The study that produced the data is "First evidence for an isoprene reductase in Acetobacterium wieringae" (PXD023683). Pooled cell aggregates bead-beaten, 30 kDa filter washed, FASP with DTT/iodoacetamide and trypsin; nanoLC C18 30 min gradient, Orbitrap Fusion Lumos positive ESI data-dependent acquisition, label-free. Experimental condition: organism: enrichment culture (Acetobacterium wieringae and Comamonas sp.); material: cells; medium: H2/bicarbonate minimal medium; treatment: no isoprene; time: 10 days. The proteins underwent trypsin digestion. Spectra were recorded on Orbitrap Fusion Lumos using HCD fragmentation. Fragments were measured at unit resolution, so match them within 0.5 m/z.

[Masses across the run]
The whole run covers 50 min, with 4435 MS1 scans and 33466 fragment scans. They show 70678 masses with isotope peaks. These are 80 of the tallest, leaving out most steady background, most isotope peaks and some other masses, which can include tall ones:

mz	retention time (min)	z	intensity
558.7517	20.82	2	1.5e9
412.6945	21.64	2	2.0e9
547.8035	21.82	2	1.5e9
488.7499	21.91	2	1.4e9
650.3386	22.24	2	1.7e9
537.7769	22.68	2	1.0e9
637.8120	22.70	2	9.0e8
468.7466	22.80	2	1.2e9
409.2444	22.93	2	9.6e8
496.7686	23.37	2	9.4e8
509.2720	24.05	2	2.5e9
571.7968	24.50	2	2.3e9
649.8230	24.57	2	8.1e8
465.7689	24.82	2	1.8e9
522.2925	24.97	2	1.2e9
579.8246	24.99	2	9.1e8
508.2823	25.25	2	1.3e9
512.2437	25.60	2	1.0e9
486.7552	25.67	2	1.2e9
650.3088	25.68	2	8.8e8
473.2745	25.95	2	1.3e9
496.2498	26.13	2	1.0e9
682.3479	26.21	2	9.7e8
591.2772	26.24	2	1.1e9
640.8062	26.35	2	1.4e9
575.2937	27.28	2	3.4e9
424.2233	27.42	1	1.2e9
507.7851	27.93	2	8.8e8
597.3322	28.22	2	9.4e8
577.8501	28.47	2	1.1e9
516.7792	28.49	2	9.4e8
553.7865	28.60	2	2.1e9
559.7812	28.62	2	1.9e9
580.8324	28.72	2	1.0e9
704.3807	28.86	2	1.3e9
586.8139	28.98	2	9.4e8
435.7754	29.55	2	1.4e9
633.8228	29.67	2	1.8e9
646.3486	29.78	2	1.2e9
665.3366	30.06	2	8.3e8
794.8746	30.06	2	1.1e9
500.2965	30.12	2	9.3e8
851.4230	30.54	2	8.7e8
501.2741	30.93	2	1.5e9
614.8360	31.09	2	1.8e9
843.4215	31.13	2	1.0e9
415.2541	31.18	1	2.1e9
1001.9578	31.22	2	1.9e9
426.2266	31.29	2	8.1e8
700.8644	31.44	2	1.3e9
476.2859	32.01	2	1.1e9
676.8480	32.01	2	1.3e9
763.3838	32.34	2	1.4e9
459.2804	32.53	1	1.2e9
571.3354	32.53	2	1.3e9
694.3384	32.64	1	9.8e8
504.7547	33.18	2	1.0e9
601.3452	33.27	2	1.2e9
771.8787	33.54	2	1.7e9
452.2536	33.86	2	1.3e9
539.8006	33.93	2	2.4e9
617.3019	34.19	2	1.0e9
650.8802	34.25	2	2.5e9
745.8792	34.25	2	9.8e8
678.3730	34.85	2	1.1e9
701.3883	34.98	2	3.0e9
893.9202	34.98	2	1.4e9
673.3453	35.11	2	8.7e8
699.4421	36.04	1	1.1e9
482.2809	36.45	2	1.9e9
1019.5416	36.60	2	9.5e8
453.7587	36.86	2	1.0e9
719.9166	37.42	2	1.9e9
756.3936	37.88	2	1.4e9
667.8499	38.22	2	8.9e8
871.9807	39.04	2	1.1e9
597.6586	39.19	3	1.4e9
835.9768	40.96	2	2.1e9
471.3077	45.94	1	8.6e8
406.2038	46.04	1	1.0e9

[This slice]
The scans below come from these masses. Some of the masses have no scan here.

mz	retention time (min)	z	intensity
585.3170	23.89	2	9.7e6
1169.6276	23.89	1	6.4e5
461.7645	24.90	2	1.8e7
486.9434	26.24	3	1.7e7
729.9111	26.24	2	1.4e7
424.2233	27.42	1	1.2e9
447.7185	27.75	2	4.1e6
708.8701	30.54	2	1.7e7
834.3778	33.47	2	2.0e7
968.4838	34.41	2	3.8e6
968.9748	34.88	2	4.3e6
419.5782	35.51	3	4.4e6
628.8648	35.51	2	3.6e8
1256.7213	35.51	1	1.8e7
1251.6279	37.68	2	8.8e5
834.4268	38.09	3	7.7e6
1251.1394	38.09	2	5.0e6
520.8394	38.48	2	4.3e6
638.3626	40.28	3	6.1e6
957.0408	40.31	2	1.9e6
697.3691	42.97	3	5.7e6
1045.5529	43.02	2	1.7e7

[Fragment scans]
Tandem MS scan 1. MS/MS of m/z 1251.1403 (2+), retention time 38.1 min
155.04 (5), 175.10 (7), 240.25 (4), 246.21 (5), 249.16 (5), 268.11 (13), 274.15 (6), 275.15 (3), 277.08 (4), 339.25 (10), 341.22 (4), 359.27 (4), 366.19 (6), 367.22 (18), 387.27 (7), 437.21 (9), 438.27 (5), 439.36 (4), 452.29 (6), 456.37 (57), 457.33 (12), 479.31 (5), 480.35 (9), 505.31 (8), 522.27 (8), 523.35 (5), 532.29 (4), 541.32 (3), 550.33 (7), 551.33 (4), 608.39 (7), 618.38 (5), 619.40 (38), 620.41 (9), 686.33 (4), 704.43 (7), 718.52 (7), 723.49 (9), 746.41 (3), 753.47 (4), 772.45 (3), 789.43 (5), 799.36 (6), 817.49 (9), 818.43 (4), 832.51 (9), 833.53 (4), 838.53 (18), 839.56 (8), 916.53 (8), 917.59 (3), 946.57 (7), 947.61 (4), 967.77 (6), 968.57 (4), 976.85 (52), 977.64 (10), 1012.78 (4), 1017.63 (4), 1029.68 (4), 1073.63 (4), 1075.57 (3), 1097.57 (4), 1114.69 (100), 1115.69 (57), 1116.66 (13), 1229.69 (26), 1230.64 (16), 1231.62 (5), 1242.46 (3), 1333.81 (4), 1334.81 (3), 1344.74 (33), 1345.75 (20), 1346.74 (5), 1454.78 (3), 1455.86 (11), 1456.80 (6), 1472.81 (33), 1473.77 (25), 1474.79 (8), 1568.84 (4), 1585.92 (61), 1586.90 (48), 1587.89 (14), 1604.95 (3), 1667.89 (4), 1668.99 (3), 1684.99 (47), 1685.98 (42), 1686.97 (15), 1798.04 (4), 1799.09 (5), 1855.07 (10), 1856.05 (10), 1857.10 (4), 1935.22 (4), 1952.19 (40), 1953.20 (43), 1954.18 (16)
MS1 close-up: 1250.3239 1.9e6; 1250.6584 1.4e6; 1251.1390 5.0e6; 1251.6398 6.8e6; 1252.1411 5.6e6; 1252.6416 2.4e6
Labelled peaks: 175.10 (y(1) +R); 246.21 (y(2) +A); 359.27 (y(3) +L); 456.37 (y(4) +P); 619.40 (y(5) +Y); 718.52 (y(6) +V); 832.51 (y(7) +N); 946.57 (y(8) +N); 1017.63 (y(9) +A); 1114.69 (y(10) +P); 1229.69 (y(11) +D); 1344.74 (y(12) +D); 1472.81 (y(13) +Q); 1585.92 (y(14) +L); 1684.99 (y(15) +V); 1798.04 (y(16) +I); 1855.07 (y(17) +G); 1952.19 (y(18) +P); 976.85 (y(18)(2+)); 479.31 (b(4)); 550.33 (b(5) +A); 704.43 (b(7) +PG); 817.49 (b(8) +I); 916.53 (b(9) +V); 1029.68 (b(10) +L); 341.22 (y(3)-H2O); 1097.57 (y(10)-NH3); 1454.78 (y(13)-H2O); 1455.86 (y(13)-NH3); 1568.84 (y(14)-NH3); 1667.89 (y(15)-NH3); 532.29 (b(5)-H2O); 686.33 (b(7)-H2O); 249.16 (a(2)); 522.27 (a(5)); 789.43 (a(8)); 457.33 (y(4) M+1); 620.41 (y(5) M+1); 818.43 (b(8) M+1); 833.53 (y(7) M+1); 917.59 (b(9) M+1); 947.61 (y(8) M+1); 1115.69 (y(10) M+1); 1230.64 (y(11) M+1); 1345.75 (y(12) M+1); 1473.77 (y(13) M+1); 1586.90 (y(14) M+1); 1668.99 (y(15)-NH3 M+1); 1685.98 (y(15) M+1); 1799.09 (y(16) M+1); 1856.05 (y(17) M+1); 1953.20 (y(18) M+1)
Peptide call: LYSDAPGIVLQDDPANNVYPLAR
Confidence: high
Other possibilities: -

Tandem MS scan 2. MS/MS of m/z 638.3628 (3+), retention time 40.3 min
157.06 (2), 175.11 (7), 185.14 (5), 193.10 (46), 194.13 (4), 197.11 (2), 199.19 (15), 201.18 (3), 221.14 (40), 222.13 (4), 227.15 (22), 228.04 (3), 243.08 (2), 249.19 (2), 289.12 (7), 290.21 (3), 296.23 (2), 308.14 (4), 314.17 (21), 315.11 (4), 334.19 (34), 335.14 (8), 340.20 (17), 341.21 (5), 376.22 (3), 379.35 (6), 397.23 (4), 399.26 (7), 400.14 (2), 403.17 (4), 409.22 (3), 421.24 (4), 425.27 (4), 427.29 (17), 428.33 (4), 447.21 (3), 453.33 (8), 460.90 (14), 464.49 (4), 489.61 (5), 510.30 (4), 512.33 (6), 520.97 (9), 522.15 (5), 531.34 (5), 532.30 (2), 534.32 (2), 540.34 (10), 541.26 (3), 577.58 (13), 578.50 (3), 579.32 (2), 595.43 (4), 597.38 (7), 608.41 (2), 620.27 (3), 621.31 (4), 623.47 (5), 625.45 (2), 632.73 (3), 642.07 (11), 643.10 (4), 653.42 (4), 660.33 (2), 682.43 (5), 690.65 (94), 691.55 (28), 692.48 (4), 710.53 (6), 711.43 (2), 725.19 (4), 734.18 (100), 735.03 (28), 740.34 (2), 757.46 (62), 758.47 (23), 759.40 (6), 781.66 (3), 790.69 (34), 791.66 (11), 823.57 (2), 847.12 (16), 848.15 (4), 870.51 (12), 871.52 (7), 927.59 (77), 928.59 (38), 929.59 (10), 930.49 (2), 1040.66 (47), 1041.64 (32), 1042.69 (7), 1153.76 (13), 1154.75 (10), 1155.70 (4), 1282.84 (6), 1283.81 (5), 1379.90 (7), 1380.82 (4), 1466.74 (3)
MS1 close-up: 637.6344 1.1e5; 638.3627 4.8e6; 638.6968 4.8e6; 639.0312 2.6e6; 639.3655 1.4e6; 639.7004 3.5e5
Labelled peaks: 175.11 (y(1) +R); 403.17 (y(3) +LD); 531.34 (y(4) +K); 660.33 (y(5) +E); 757.46 (y(6) +P); 870.51 (y(7) +L); 927.59 (y(8) +G); 464.49 (y(8)(2+)); 1040.66 (y(9) +L); 520.97 (y(9)(2+)); 1153.76 (y(10) +I); 577.58 (y(10)(2+)); 1282.84 (y(11) +E); 642.07 (y(11)(2+)); 1379.90 (y(12) +P); 690.65 (y(12)(2+)); 460.90 (y(12)(3+)); 734.18 (y(13)(2+) +S); 790.69 (y(14)(2+) +I); 847.12 (y(15)(2+) +L); 221.14 (b(2) +GY); 334.19 (b(3) +L); 447.21 (b(4) +I); 534.32 (b(5) +S); 193.10 (a(2)); 758.47 (y(6) M+1); 871.52 (y(7) M+1); 1041.64 (y(9) M+1); 1154.75 (y(10) M+1); 1283.81 (y(11) M+1); 1380.82 (y(12) M+1)
Peptide call: GYLISPEILGLPEKLDR
Confidence: high
Other possibilities: -

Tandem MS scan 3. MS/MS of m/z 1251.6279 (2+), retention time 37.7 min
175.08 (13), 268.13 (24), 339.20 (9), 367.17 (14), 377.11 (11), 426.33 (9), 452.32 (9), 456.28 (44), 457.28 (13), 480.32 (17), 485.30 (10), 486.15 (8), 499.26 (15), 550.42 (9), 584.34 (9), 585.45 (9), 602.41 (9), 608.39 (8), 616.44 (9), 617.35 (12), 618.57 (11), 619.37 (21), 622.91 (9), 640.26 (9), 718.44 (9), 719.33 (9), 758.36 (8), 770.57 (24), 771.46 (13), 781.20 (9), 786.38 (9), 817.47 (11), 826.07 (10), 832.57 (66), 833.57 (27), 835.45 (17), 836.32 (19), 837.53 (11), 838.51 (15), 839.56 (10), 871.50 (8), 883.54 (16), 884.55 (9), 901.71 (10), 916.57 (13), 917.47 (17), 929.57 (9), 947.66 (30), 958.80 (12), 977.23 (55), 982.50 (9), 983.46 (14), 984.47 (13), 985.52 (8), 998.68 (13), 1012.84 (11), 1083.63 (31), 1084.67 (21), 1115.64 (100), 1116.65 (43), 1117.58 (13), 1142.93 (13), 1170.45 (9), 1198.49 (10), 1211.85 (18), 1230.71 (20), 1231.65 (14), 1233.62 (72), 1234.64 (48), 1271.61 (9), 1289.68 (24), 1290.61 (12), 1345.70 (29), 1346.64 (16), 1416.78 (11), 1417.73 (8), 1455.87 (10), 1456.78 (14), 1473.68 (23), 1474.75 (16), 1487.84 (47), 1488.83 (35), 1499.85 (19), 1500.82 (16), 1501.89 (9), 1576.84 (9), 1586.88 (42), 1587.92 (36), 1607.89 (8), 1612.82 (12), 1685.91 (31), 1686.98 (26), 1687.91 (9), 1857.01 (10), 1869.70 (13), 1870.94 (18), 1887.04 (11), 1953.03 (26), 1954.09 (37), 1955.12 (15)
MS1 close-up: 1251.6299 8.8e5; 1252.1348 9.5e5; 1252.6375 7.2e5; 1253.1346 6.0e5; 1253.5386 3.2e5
Compared with scan 1, this peptide measures about 0.98 Da heavier. Recurring here: that scan's b(8), b(9), y(1), y(4), y(5), y(6), y(7) and y(18)(2+).
Labelled peaks: 175.08 (y(1) +R); 456.28 (y(4) +PLA); 619.37 (y(5) +Y); 718.44 (y(6) +V); 832.57 (y(7) +N); 947.66 (y(8) +N(+0.98)); 1115.64 (y(10) +PA); 1230.71 (y(11) +D); 1345.70 (y(12) +D); 1473.68 (y(13) +Q); 1586.88 (y(14) +L); 1685.91 (y(15) +V); 1953.03 (y(18) +PGI); 977.23 (y(18)(2+)); 1012.84 (y(19)(2+) +A); 550.42 (b(5)); 817.47 (b(8) +PGI); 916.57 (b(9) +V); 602.41 (y(5)-NH3); 929.57 (y(8)-H2O); 1456.78 (a(14) or y(13)-NH3); 457.28 (y(4) M+1); 833.57 (y(7) M+1); 1116.65 (y(10) M+1); 1231.65 (y(11) M+1); 1346.64 (y(12) M+1); 1474.75 (y(13) M+1); 1587.92 (y(14) M+1); 1686.98 (y(15) M+1); 1954.09 (y(18) M+1)
Peptide call: LYSDAPGIVLQDDPAN(+0.98)NVYPLAR
Confidence: medium
Other possibilities: LYSDAPGIVLQDDPANN(+0.98)VYPLAR - very low

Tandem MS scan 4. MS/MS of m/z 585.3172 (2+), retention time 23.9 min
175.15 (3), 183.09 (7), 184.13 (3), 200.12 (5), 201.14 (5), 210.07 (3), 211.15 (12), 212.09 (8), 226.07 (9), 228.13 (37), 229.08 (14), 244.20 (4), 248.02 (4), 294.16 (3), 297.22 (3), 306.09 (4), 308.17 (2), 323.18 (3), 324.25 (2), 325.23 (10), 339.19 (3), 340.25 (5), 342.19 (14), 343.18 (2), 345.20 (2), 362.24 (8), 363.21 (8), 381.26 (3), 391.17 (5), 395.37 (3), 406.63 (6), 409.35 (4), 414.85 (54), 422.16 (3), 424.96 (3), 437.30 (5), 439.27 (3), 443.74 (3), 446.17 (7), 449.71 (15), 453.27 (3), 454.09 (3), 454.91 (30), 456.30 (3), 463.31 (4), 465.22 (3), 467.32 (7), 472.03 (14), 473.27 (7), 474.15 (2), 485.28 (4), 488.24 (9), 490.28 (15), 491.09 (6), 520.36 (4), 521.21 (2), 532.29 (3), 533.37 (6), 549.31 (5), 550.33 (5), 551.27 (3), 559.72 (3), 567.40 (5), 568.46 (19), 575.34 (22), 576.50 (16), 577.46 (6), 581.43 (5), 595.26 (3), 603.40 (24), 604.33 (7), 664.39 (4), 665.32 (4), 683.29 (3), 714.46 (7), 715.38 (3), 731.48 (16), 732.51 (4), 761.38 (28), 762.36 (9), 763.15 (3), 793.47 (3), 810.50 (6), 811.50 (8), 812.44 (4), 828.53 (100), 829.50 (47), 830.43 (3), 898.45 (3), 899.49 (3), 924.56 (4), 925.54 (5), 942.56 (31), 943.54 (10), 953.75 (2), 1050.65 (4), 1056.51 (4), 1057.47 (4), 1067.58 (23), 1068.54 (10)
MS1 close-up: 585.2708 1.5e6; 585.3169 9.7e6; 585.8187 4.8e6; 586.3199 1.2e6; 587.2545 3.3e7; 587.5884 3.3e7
Labelled peaks: 362.24 (y(3) +NTK); 490.28 (y(4) +Q); 603.40 (y(5) +L); 731.48 (y(6) +Q); 828.53 (y(7) +P); 414.85 (y(7)(2+)); 942.56 (y(8) +N); 472.03 (y(8)(2+)); 1056.51 (y(9) +N); 228.13 (b(2) +LN); 342.19 (b(3) +N); 439.27 (b(4) +P); 567.40 (b(5) +Q); 345.20 (y(3)-NH3); 714.46 (y(6)-NH3); 810.50 (y(7)-H2O); 811.50 (y(7)-NH3); 924.56 (y(8)-H2O); 925.54 (y(8)-NH3); 211.15 (b(2)-NH3); 325.23 (b(3)-NH3); 422.16 (b(4)-NH3); 549.31 (b(5)-H2O); 200.12 (a(2)); 491.09 (y(4) M+1); 604.33 (y(5) M+1); 715.38 (y(6)-NH3 M+1); 732.51 (y(6) M+1); 812.44 (y(7)-NH3 M+1); 829.50 (y(7) M+1); 943.54 (y(8) M+1)
Peptide call: LNNPQLQNTK
Confidence: high
Other possibilities: -

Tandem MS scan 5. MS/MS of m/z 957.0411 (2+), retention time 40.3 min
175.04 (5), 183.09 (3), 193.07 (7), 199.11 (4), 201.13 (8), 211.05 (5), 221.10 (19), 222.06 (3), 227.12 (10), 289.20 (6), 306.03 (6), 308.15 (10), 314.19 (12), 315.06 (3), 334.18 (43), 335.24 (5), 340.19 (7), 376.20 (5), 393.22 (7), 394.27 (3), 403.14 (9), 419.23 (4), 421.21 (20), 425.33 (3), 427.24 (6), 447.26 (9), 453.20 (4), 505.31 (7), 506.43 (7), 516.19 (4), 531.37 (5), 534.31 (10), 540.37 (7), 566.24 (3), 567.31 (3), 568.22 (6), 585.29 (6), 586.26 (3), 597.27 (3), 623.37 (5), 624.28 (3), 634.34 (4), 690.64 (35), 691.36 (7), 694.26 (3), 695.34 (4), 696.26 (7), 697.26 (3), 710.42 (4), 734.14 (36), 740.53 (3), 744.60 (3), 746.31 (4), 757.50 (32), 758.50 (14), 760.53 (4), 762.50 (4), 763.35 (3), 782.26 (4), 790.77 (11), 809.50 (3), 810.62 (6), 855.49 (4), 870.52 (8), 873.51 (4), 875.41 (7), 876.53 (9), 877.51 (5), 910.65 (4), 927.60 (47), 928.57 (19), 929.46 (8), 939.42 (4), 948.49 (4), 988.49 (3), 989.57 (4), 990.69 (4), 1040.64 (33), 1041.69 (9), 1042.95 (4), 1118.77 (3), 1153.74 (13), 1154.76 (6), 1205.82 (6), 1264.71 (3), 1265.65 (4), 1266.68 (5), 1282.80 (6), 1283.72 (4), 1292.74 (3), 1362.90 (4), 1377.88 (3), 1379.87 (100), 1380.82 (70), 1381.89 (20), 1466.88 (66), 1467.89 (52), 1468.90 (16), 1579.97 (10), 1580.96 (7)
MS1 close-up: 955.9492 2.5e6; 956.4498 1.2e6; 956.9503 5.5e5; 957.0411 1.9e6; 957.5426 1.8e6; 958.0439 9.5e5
The same neutral mass as scan 2, at another charge and at about the same time. The peaks in common include scan 2's y(8), y(9), y(10), y(11), y(12), y(12)(2+), y(13)(2+) and y(14)(2+).
Labelled peaks: 175.04 (y(1) +R); 403.14 (y(3) +LD); 531.37 (y(4) +K); 757.50 (y(6) +PE); 870.52 (y(7) +L); 927.60 (y(8) +G); 1040.64 (y(9) +L); 1153.74 (y(10) +I); 1282.80 (y(11) +E); 1379.87 (y(12) +P); 690.64 (y(12)(2+)); 1466.88 (y(13) +S); 734.14 (y(13)(2+)); 1579.97 (y(14) +I); 790.77 (y(14)(2+)); 221.10 (b(2) +GY); 334.18 (b(3) +L); 447.26 (b(4) +I); 534.31 (b(5) +S); 760.53 (b(7) +PE); 873.51 (b(8) +I); 740.53 (y(6)-NH3); 1264.71 (y(11)-H2O); 1362.90 (y(12)-NH3); 855.49 (b(8)-H2O); 193.07 (a(2)); 419.23 (a(4)); 506.43 (a(5)); 758.50 (y(6) M+1); 928.57 (y(8) M+1); 1041.69 (y(9) M+1); 1154.76 (y(10) M+1); 1283.72 (y(11) M+1); 1380.82 (y(12) M+1); 1467.89 (y(13) M+1); 1580.96 (y(14) M+1)
Peptide call: GYLISPEILGLPEKLDR
Confidence: high
Other possibilities: -

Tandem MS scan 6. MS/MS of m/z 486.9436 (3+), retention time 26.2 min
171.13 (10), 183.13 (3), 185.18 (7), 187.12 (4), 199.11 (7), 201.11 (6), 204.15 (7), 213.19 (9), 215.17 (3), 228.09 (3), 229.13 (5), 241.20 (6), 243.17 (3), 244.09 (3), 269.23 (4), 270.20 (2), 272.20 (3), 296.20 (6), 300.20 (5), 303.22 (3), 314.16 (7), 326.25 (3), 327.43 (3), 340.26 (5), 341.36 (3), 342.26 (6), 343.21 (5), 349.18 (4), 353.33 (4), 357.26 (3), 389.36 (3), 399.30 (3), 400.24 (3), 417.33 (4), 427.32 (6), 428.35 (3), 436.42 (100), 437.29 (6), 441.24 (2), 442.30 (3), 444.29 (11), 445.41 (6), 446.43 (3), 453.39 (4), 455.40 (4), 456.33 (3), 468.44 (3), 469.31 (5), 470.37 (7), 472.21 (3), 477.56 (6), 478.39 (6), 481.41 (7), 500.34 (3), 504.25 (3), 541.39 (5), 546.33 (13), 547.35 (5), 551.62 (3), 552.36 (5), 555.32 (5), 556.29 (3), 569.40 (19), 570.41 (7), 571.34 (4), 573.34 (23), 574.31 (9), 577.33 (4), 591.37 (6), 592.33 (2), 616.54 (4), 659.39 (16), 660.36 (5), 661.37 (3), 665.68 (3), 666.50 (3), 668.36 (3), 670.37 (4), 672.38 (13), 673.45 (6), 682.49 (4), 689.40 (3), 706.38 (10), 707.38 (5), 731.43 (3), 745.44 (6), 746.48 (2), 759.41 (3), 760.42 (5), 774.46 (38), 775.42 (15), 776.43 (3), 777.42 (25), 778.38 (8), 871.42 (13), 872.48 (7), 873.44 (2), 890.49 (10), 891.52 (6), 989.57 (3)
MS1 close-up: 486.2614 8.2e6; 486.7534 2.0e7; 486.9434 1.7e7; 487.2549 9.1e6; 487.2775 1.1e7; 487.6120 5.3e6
Labelled peaks: 349.18 (y(3) +SDK); 591.37 (y(5) +NK); 706.38 (y(6) +D); 777.42 (y(7) +A); 890.49 (y(8) +I); 989.57 (y(9) +V); 444.29 (y(12)(3+) +VEL); 357.26 (b(3) +KVE); 470.37 (b(4) +L); 569.40 (b(5) +V); 682.49 (b(6) +I); 573.34 (y(5)-H2O); 570.41 (b(5) M+1); 592.33 (y(5) M+1); 707.38 (y(6) M+1); 778.38 (y(7) M+1); 891.52 (y(8) M+1)
Peptide call: KVELVIADNKSDK
Confidence: high
Other possibilities: -

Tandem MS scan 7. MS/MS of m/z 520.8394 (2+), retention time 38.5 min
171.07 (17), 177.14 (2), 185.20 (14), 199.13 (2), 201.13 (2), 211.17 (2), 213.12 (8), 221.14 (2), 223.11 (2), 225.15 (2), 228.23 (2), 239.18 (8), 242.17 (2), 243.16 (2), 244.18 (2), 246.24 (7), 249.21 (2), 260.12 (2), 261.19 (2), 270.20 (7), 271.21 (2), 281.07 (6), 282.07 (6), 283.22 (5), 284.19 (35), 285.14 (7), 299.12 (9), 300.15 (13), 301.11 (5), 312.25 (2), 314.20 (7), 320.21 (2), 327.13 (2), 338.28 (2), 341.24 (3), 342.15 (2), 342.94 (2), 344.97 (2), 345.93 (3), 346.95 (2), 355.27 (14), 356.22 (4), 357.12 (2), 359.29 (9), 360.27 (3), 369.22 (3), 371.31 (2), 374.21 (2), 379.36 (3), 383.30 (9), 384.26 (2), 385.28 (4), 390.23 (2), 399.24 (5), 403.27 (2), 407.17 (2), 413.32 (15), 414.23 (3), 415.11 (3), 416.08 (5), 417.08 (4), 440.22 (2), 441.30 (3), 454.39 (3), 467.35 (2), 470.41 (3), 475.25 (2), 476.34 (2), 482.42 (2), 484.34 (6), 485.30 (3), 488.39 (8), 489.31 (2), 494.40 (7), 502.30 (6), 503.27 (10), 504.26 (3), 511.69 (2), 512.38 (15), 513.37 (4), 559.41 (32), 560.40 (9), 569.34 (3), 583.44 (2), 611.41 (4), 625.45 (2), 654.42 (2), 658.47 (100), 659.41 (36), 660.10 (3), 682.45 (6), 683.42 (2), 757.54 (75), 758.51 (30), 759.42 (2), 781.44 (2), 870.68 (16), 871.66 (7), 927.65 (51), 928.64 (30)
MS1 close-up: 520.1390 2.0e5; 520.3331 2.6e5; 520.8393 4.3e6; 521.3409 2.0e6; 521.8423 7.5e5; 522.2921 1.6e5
Labelled peaks: 246.24 (y(2) +VK); 359.29 (y(3) +L); 488.39 (y(4) +E); 559.41 (y(5) +A); 658.47 (y(6) +V); 757.54 (y(7) +V); 870.68 (y(8) +L); 927.65 (y(9) +G); 171.07 (b(2) +LG); 284.19 (b(3) +L); 383.30 (b(4) +V); 482.42 (b(5) +V); 682.45 (b(7) +AE); 228.23 (y(2)-H2O); 470.41 (y(4)-H2O); 355.27 (a(4)); 454.39 (a(5)); 360.27 (y(3) M+1); 384.26 (b(4) M+1); 489.31 (y(4) M+1); 560.40 (y(5) M+1); 659.41 (y(6) M+1); 683.42 (b(7) M+1); 758.51 (y(7) M+1); 871.66 (y(8) M+1); 928.64 (y(9) M+1)
Peptide call: LGLVVAELVK
Confidence: fairly high
Other possibilities: -

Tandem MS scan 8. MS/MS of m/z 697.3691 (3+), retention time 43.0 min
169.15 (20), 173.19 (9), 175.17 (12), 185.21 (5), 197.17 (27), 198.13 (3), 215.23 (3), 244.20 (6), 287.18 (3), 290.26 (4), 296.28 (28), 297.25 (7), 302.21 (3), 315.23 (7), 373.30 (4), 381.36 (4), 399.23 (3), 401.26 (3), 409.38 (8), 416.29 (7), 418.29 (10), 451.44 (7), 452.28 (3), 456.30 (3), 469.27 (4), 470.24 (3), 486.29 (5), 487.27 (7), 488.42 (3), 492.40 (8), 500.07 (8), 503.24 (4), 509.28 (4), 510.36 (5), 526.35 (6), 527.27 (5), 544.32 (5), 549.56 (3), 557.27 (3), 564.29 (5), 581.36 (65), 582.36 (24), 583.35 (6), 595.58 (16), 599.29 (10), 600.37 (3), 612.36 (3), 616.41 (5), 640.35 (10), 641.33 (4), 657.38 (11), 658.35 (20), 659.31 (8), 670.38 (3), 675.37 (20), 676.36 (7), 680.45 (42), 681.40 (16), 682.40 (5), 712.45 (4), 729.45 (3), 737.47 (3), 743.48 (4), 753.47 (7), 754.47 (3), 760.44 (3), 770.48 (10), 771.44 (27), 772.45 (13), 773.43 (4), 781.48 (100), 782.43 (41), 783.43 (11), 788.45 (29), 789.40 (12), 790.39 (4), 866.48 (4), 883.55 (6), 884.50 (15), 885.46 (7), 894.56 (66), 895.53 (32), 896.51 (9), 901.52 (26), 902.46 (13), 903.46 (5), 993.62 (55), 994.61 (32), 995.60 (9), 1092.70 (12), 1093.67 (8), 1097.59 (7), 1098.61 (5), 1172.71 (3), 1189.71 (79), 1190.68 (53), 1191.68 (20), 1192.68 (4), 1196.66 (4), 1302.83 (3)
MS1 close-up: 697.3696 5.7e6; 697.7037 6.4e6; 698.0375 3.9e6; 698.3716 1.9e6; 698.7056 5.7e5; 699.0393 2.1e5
Labelled peaks: 175.17 (y(1) +R); 290.26 (y(2) +D); 418.29 (y(3) +Q); 581.36 (y(4) +Y); 680.45 (y(5) +V); 781.48 (y(6) +T); 894.56 (y(7) +I); 993.62 (y(8) +V); 1092.70 (y(9) +V); 1189.71 (y(10) +P); 595.58 (y(10)(2+)); 1302.83 (y(11) +I); 173.19 (b(2) +TA); 287.18 (b(3) +N); 416.29 (b(4) +E); 487.27 (b(5) +A); 544.32 (b(6) +G); 675.37 (b(7) +M); 788.45 (b(8) +I); 901.52 (b(9) +I); 451.44 (b(9)(2+)); 1097.59 (b(11) +PV); 1196.66 (b(12) +V); 599.29 (b(12)(2+)); 401.26 (y(3)-NH3); 564.29 (y(4)-NH3); 399.23 (b(4)-NH3); 469.27 (b(5)-H2O); 526.35 (b(6)-H2O); 657.38 (b(7)-H2O); 658.35 (b(7)-NH3); 770.48 (b(8)-H2O); 771.44 (b(8)-NH3); 883.55 (b(9)-H2O); 884.50 (b(9)-NH3); 582.36 (y(4) M+1); 659.31 (b(7)-NH3 M+1); 676.36 (b(7) M+1); 681.40 (y(5) M+1); 772.45 (b(8)-NH3 M+1); 782.43 (y(6) M+1); 789.40 (b(8) M+1); 885.46 (b(9)-NH3 M+1); 895.53 (y(7) M+1); 902.46 (b(9) M+1); 994.61 (y(8) M+1); 1093.67 (y(9) M+1); 1098.61 (b(11) M+1); 1190.68 (y(10) M+1)
Peptide call: TANEAGMIIPVVITVYQDR
Confidence: high
Other possibilities: -

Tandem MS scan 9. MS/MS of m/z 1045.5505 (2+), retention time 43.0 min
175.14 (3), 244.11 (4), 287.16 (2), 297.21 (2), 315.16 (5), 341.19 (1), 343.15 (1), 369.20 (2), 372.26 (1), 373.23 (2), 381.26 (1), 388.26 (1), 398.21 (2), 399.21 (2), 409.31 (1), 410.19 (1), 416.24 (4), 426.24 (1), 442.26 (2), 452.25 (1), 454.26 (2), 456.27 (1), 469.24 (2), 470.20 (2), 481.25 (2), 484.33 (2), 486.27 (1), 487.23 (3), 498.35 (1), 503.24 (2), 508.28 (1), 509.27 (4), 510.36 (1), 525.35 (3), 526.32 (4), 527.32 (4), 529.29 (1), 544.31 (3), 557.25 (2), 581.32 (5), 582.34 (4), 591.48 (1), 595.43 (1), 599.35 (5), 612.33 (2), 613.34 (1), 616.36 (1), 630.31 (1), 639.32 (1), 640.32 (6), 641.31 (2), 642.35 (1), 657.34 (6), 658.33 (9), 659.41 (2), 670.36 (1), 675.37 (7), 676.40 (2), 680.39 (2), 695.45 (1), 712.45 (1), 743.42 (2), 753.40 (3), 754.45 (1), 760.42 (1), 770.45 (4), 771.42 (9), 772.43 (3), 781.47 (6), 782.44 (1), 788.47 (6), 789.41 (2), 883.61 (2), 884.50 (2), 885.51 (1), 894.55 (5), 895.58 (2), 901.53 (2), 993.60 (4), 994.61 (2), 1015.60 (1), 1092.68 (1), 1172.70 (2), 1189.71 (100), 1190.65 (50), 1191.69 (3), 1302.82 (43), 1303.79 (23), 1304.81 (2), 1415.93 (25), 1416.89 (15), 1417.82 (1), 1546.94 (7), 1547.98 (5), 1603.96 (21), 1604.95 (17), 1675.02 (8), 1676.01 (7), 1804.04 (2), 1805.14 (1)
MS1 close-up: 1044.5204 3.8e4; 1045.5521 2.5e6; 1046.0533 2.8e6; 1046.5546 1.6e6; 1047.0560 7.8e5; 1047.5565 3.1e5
The same neutral mass as scan 8, in a different charge state and at about the same time. Recurring here: scan 8's y(1), y(4), y(5), y(6), y(7), y(8), y(10) and y(11).
Labelled peaks: 175.14 (y(1) +R); 581.32 (y(4) +YQD); 680.39 (y(5) +V); 781.47 (y(6) +T); 894.55 (y(7) +I); 993.60 (y(8) +V); 1189.71 (y(10) +PV); 1302.82 (y(11) +I); 1415.93 (y(12) +I); 1546.94 (y(13) +M); 1603.96 (y(14) +G); 1675.02 (y(15) +A); 287.16 (b(3) +TAN); 416.24 (b(4) +E); 487.23 (b(5) +A); 544.31 (b(6) +G); 675.37 (b(7) +M); 788.47 (b(8) +I); 901.53 (b(9) +I); 469.24 (b(5)-H2O); 526.32 (b(6)-H2O); 657.34 (b(7)-H2O); 658.33 (b(7)-NH3); 770.45 (b(8)-H2O); 771.42 (b(8)-NH3); 659.41 (b(7)-NH3 M+1); 676.40 (b(7) M+1); 772.43 (b(8)-NH3 M+1); 782.44 (y(6) M+1); 789.41 (b(8) M+1); 895.58 (y(7) M+1); 994.61 (y(8) M+1); 1190.65 (y(10) M+1); 1303.79 (y(11) M+1); 1416.89 (y(12) M+1); 1547.98 (y(13) M+1); 1604.95 (y(14) M+1); 1676.01 (y(15) M+1)
Peptide call: TANEAGMIIPVVITVYQDR
Confidence: high
Other possibilities: -

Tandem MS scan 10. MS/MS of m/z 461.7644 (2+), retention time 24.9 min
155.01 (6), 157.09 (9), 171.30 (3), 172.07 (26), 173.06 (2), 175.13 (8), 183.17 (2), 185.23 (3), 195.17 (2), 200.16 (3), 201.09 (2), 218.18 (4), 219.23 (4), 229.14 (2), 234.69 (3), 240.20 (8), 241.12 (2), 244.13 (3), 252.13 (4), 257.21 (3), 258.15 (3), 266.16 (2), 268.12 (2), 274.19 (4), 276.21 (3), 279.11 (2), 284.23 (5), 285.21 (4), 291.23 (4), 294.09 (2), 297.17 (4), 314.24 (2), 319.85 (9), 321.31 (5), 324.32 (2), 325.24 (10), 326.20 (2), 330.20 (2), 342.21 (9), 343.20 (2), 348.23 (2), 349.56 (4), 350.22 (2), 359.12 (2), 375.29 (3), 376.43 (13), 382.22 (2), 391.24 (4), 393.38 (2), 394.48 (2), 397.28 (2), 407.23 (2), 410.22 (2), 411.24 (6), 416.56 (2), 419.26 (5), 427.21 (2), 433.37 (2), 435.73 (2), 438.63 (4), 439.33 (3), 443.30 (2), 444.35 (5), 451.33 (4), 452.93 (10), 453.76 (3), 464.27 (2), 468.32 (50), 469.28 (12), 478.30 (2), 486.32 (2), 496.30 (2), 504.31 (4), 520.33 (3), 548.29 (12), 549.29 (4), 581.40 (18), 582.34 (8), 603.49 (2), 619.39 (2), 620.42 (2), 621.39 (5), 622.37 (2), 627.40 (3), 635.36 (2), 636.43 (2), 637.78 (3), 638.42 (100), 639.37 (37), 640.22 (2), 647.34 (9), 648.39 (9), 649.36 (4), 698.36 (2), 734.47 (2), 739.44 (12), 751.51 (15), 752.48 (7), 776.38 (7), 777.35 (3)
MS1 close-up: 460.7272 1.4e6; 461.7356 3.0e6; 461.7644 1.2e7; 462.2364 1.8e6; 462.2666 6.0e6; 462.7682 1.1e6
Labelled peaks: 175.13 (y(1) +R); 274.19 (y(2) +V); 411.24 (y(3) +H); 468.32 (y(4) +G); 581.40 (y(5) +I); 638.42 (y(6) +G); 319.85 (y(6)(2+)); 751.51 (y(7) +I); 376.43 (y(7)(2+)); 172.07 (b(2) +GN); 285.21 (b(3) +I); 342.21 (b(4) +G); 157.09 (y(1)-H2O); 155.01 (b(2)-NH3); 268.12 (b(3)-NH3); 325.24 (b(4)-NH3 or b(7)(2+)); 452.93 (p-H2O(2+)); 469.28 (y(4) M+1); 582.34 (y(5) M+1); 639.37 (y(6) M+1); 752.48 (y(7) M+1)
Peptide call: GNIGIGHVR
Confidence: high
Other possibilities: -

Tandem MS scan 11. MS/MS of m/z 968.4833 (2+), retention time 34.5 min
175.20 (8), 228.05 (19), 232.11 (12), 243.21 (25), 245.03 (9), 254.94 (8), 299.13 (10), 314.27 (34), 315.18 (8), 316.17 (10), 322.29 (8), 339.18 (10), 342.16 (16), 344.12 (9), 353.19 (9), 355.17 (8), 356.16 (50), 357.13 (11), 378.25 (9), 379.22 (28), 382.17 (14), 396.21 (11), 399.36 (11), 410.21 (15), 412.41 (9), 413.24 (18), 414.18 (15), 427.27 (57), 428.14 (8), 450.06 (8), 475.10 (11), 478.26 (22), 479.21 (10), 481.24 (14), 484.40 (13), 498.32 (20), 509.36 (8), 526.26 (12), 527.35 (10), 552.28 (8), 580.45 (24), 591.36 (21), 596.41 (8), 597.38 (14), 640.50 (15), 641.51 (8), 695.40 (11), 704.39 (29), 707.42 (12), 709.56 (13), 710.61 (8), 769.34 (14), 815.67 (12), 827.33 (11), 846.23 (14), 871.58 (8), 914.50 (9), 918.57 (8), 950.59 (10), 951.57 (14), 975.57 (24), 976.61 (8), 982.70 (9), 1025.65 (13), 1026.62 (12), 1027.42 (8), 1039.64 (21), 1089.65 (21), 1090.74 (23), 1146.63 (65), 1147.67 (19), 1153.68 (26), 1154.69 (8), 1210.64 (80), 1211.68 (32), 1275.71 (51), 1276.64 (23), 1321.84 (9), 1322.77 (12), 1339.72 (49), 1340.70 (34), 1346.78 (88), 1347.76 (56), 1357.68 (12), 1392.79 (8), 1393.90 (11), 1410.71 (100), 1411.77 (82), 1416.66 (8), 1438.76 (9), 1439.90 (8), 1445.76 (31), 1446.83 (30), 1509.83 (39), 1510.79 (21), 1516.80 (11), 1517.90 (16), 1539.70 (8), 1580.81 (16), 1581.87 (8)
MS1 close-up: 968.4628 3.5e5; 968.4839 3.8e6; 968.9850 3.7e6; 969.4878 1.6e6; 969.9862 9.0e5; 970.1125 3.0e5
Labelled peaks: 175.20 (y(1) +R); 232.11 (y(2) +G); 379.22 (y(3) +M(+15.99)); 478.26 (y(4) +V); 591.36 (y(5) +L); 704.39 (y(6) +L); 1039.64 (y(9) +GYD); 1153.68 (y(10) +N); 1210.64 (y(11) +G); 1339.72 (y(12) +E); 1410.71 (y(13) +A); 1509.83 (y(14) +V); 1580.81 (y(15) +A); 228.05 (b(2) +LN); 356.16 (b(3) +Q); 427.27 (b(4) +A); 526.26 (b(5) +V); 597.38 (b(6) +A); 339.18 (b(3)-NH3); 410.21 (b(4)-NH3); 509.36 (b(5)-NH3); 580.45 (b(6)-NH3); 1539.70 (b(15)-H2O); 399.36 (a(4)); 498.32 (a(5)); 357.13 (b(3) M+1); 428.14 (b(4) M+1); 1154.69 (y(10) M+1); 1211.68 (y(11) M+1); 1340.70 (y(12) M+1); 1411.77 (y(13) M+1); 1510.79 (y(14) M+1); 1581.87 (y(15) M+1)
Peptide call: LNQAVAEGNGYDLLVM(+15.99)GR
Confidence: high
Other possibilities: -

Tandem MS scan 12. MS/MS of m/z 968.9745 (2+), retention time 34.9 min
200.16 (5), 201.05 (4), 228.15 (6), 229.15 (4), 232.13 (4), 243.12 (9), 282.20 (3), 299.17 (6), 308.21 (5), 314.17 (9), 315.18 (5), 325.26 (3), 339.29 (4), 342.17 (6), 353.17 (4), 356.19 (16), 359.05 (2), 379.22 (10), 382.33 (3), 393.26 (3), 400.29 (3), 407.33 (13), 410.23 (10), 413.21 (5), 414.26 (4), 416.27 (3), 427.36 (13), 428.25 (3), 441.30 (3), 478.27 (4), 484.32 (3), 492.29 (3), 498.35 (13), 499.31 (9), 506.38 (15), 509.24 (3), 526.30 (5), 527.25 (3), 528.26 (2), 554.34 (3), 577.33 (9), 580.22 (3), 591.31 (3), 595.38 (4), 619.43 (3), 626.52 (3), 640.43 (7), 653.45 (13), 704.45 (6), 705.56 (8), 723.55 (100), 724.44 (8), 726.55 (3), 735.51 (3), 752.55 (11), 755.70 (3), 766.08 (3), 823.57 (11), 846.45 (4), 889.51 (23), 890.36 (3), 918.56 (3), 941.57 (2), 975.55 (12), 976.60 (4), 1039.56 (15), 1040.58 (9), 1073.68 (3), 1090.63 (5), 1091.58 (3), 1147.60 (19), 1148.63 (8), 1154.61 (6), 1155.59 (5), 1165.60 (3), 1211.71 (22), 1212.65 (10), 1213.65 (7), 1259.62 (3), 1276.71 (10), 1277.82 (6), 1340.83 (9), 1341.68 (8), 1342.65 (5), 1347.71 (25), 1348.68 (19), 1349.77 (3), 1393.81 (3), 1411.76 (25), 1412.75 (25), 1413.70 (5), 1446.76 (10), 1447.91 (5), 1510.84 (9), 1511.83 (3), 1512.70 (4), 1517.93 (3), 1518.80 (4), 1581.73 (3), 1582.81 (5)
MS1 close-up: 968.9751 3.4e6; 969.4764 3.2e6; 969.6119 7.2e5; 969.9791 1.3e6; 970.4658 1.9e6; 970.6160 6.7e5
Relative to scan 11, this peptide measures about 0.98 Da heavier. Shared peaks include scan 11's b(4), b(5), y(2), y(3), y(4), y(5), y(6) and y(9).
Labelled peaks: 232.13 (y(2) +GR); 379.22 (y(3) +M(+15.99)); 478.27 (y(4) +V); 591.31 (y(5) +L); 704.45 (y(6) +L); 1039.56 (y(9) +GYD); 1154.61 (y(10) +N(+0.98)); 1211.71 (y(11) +G); 1340.83 (y(12) +E); 1411.76 (y(13) +A); 1510.84 (y(14) +V); 1581.73 (y(15) +A); 228.15 (b(2) +LN); 356.19 (b(3) +Q); 427.36 (b(4) +A); 526.30 (b(5) +V); 726.55 (b(7) +AE); 1393.81 (y(13)-H2O); 339.29 (b(3)-NH3); 410.23 (b(4)-NH3); 509.24 (b(5)-NH3); 200.16 (a(2)); 498.35 (a(5)); 1090.63 (a(11)); 428.25 (b(4) M+1); 1040.58 (y(9) M+1); 1155.59 (y(10) M+1); 1212.65 (y(11) M+1); 1341.68 (y(12) M+1); 1412.75 (y(13) M+1); 1511.83 (y(14) M+1)
Peptide call: LNQAVAEGN(+0.98)GYDLLVM(+15.99)GR
Confidence: fairly high
Other possibilities: -

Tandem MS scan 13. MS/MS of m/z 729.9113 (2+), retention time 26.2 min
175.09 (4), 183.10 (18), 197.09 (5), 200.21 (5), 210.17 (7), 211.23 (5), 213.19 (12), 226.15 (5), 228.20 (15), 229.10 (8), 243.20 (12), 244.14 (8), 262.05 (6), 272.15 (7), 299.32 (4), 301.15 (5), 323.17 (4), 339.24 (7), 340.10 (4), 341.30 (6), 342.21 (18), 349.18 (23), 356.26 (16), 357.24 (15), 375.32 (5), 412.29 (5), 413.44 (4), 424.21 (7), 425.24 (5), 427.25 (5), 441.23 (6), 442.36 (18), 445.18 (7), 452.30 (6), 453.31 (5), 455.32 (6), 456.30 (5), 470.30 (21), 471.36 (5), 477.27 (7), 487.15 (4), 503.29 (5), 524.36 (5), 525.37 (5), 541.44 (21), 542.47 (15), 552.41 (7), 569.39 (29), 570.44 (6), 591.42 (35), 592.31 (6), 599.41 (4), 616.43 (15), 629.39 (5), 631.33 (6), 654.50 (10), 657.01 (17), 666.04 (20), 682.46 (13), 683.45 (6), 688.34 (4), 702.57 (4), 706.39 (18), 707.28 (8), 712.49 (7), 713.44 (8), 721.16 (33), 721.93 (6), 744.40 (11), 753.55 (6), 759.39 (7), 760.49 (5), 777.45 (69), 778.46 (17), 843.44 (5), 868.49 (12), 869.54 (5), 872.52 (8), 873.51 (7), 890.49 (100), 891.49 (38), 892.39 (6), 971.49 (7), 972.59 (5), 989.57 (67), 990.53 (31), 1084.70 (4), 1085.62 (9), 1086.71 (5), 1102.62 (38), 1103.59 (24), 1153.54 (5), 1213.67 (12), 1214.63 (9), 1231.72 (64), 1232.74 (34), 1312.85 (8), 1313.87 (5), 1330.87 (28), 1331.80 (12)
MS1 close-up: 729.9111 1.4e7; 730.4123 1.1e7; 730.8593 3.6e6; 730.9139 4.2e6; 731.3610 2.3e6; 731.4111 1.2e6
Same neutral mass as scan 6, at another charge and at about the same time. Recurring here: that scan's b(5), b(6), y(3), y(5), y(6), y(7), y(8) and y(9).
Labelled peaks: 262.05 (y(2) +DK); 349.18 (y(3) +S); 477.27 (y(4) +K); 591.42 (y(5) +N); 706.39 (y(6) +D); 777.45 (y(7) +A); 890.49 (y(8) +I); 989.57 (y(9) +V); 1102.62 (y(10) +L); 1231.72 (y(11) +E); 616.43 (y(11)(2+)); 1330.87 (y(12) +V); 666.04 (y(12)(2+)); 228.20 (b(2) +KV); 357.24 (b(3) +E); 470.30 (b(4) +L); 569.39 (b(5) +V); 682.46 (b(6) +I); 753.55 (b(7) +A); 868.49 (b(8) +D); 688.34 (y(6)-H2O); 759.39 (y(7)-H2O); 872.52 (y(8)-H2O); 971.49 (y(9)-H2O); 1084.70 (y(10)-H2O); 1085.62 (y(10)-NH3); 1213.67 (y(11)-H2O); 210.17 (b(2)-H2O); 339.24 (b(3)-H2O); 452.30 (b(4)-H2O); 552.41 (b(5)-NH3); 200.21 (a(2)); 442.36 (a(4)); 541.44 (a(5)); 654.50 (a(6)); 657.01 (b(12)(2+) or y(12)-H2O(2+)); 721.16 (p-H2O(2+)); 471.36 (b(4) M+1); 570.44 (b(5) M+1); 592.31 (y(5) M+1); 683.45 (b(6) M+1); 707.28 (y(6) M+1); 778.46 (y(7) M+1); 869.54 (b(8) M+1); 891.49 (y(8) M+1); 990.53 (y(9) M+1); 1086.71 (y(10)-NH3 M+1); 1103.59 (y(10) M+1); 1232.74 (y(11) M+1); 1331.80 (y(12) M+1)
Peptide call: KVELVIADNKSDK
Confidence: high
Other possibilities: -

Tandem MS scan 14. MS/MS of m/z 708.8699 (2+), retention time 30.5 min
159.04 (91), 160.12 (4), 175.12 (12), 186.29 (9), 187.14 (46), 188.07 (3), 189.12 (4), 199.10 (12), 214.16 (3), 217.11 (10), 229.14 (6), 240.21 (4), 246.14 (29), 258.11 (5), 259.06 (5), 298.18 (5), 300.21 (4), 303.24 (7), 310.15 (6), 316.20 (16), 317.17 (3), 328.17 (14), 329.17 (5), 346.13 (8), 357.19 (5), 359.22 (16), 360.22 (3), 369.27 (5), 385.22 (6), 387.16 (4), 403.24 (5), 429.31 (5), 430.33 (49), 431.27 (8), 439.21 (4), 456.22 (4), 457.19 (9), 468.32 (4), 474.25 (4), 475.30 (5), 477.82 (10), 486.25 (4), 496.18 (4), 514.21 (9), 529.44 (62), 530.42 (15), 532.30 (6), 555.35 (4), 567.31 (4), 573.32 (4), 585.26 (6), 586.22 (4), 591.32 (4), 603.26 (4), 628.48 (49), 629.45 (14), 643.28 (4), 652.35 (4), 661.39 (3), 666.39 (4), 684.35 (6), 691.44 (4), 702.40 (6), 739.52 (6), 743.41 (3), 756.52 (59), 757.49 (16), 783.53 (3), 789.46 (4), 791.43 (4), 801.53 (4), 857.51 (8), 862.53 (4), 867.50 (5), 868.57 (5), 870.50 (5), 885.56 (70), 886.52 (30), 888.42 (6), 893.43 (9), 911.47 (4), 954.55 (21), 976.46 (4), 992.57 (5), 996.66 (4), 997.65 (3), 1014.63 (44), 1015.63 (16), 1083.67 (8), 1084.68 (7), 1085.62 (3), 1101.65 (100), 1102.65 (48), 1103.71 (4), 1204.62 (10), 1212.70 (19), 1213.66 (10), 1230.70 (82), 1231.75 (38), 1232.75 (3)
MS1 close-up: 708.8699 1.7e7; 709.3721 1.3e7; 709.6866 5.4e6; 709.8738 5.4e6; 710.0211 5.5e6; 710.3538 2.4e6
Labelled peaks: 175.12 (y(1) +R); 246.14 (y(2) +A); 359.22 (y(3) +I); 430.33 (y(4) +A); 529.44 (y(5) +V); 628.48 (y(6) +V); 756.52 (y(7) +Q); 885.56 (y(8) +E); 1014.63 (y(9) +E); 1101.65 (y(10) +S); 1230.70 (y(11) +E); 187.14 (b(2) +SV); 316.20 (b(3) +E); 403.24 (b(4) +S); 532.30 (b(5) +E); 661.39 (b(6) +E); 789.46 (b(7) +Q); 888.42 (b(8) +V); 229.14 (y(2)-NH3); 739.52 (y(7)-NH3); 867.50 (y(8)-H2O); 868.57 (y(8)-NH3); 996.66 (y(9)-H2O); 1083.67 (y(10)-H2O); 1212.70 (y(11)-H2O); 298.18 (b(3)-H2O); 385.22 (b(4)-H2O); 514.21 (b(5)-H2O); 643.28 (b(6)-H2O); 870.50 (b(8)-H2O); 159.04 (a(2)); 360.22 (y(3) M+1); 431.27 (y(4) M+1); 530.42 (y(5) M+1); 629.45 (y(6) M+1); 757.49 (y(7) M+1); 886.52 (y(8) M+1); 1015.63 (y(9) M+1); 1102.65 (y(10) M+1); 1231.75 (y(11) M+1)
Peptide call: SVESEEQVVAIAR
Confidence: high
Other possibilities: -

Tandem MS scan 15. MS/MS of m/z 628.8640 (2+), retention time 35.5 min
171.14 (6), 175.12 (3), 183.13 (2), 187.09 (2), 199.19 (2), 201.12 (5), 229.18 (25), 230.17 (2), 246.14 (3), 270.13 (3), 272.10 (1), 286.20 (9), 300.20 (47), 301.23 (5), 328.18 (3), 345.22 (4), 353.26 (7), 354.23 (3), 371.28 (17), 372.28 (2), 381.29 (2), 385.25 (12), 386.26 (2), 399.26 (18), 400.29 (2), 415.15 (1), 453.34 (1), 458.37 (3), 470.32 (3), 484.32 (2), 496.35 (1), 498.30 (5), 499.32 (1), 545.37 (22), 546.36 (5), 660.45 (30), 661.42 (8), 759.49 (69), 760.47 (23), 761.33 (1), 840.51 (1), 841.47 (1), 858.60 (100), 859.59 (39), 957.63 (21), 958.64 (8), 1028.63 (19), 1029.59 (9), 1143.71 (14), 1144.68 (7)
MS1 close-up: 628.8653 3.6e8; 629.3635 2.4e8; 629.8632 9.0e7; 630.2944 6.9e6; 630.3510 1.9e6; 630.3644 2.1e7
Labelled peaks: 175.12 (y(1) +R); 246.14 (y(2) +A); 345.22 (y(3) +V); 458.37 (y(4) +I); 545.37 (y(5) +S); 660.45 (y(6) +D); 759.49 (y(7) +V); 858.60 (y(8) +V); 957.63 (y(9) +V); 1028.63 (y(10) +A); 1143.71 (y(11) +D); 229.18 (b(2) +ID); 300.20 (b(3) +A); 399.26 (b(4) +V); 498.30 (b(5) +V); 328.18 (y(3)-NH3); 840.51 (y(8)-H2O); 381.29 (b(4)-H2O); 201.12 (a(2)); 371.28 (a(4)); 470.32 (a(5)); 400.29 (b(4) M+1); 499.32 (b(5) M+1); 546.36 (y(5) M+1); 661.42 (y(6) M+1); 760.47 (y(7) M+1); 859.59 (y(8) M+1); 958.64 (y(9) M+1); 1029.59 (y(10) M+1); 1144.68 (y(11) M+1)
Peptide call: IDAVVVDSIVAR
Confidence: high
Other possibilities: -

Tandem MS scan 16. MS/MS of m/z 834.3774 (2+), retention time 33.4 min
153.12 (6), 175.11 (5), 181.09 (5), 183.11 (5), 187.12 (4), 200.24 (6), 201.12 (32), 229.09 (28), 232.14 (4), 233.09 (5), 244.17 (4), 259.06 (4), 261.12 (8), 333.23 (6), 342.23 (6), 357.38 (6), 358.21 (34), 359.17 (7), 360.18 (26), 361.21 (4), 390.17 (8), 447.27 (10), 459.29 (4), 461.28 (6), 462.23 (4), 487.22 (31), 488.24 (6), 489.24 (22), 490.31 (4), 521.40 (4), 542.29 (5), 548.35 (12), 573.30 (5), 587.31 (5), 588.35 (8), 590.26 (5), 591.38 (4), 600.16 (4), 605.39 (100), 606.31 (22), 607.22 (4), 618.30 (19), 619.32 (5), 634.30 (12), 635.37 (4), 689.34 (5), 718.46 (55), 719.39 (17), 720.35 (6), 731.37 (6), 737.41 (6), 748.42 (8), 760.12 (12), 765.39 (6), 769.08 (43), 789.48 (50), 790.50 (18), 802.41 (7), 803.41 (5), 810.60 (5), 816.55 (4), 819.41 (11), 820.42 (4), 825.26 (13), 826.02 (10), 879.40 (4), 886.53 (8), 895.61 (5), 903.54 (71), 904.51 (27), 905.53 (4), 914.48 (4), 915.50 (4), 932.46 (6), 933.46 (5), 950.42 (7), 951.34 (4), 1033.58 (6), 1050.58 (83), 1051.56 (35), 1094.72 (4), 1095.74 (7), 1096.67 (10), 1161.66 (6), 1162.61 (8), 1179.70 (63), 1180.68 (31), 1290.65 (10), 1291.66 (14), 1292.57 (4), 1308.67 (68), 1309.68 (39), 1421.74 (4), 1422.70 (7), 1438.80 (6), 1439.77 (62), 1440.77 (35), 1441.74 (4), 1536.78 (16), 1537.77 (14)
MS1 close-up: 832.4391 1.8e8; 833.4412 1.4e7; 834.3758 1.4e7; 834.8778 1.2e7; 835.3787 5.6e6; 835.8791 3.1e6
Labelled peaks: 175.11 (y(1) +R); 232.14 (y(2) +G); 333.23 (y(3) +T); 447.27 (y(4) +N); 548.35 (y(5) +T); 605.39 (y(6) +G); 718.46 (y(7) +I); 789.48 (y(8) +A); 903.54 (y(9) +N); 1050.58 (y(10) +F); 1179.70 (y(11) +E); 1308.67 (y(12) +E); 1439.77 (y(13) +M); 1536.78 (y(14) +P); 769.08 (y(14)(2+)); 229.09 (b(2) +MP); 360.18 (b(3) +M); 489.24 (b(4) +E); 618.30 (b(5) +E); 765.39 (b(6) +F); 879.40 (b(7) +N); 950.42 (b(8) +A); 587.31 (y(6)-H2O); 588.35 (y(6)-NH3); 886.53 (y(9)-NH3); 1033.58 (y(10)-NH3); 1161.66 (y(11)-H2O); 1162.61 (y(11)-NH3); 1290.65 (y(12)-H2O); 1291.66 (y(12)-NH3); 1421.74 (y(13)-H2O); 1422.70 (y(13)-NH3); 760.12 (y(14)-H2O(2+)); 342.23 (b(3)-H2O); 932.46 (b(8)-H2O); 201.12 (a(2)); 461.28 (a(4)); 590.26 (a(5)); 737.41 (a(6)); 825.26 (p-H2O(2+)); 361.21 (b(3) M+1); 490.31 (b(4) M+1); 606.31 (y(6) M+1); 619.32 (b(5) M+1); 719.39 (y(7) M+1); 790.50 (y(8) M+1); 904.51 (y(9) M+1); 951.34 (b(8) M+1); 1051.56 (y(10) M+1); 1180.68 (y(11) M+1); 1292.57 (y(12)-NH3 M+1); 1309.68 (y(12) M+1); 1440.77 (y(13) M+1); 1537.77 (y(14) M+1)
Peptide call: MPMEEFNAIGTNTGR
Confidence: high
Other possibilities: -

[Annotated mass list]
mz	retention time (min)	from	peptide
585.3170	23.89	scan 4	LNNPQLQNTK
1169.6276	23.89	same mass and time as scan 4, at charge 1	LNNPQLQNTK
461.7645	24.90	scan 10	GNIGIGHVR
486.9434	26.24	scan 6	KVELVIADNKSDK
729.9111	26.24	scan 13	KVELVIADNKSDK
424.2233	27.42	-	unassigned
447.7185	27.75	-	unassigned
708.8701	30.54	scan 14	SVESEEQVVAIAR
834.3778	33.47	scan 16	MPMEEFNAIGTNTGR
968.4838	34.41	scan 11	LNQAVAEGNGYDLLVM(+15.99)GR
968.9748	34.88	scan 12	LNQAVAEGN(+0.98)GYDLLVM(+15.99)GR
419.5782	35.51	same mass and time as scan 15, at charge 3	IDAVVVDSIVAR
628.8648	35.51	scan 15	IDAVVVDSIVAR
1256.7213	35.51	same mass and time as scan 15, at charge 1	IDAVVVDSIVAR
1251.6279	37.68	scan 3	LYSDAPGIVLQDDPAN(+0.98)NVYPLAR (site uncertain)
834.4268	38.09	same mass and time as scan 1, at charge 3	LYSDAPGIVLQDDPANNVYPLAR
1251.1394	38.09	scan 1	LYSDAPGIVLQDDPANNVYPLAR
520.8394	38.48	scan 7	LGLVVAELVK
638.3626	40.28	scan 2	GYLISPEILGLPEKLDR
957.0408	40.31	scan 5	GYLISPEILGLPEKLDR
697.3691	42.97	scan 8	TANEAGMIIPVVITVYQDR
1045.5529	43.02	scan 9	TANEAGMIIPVVITVYQDR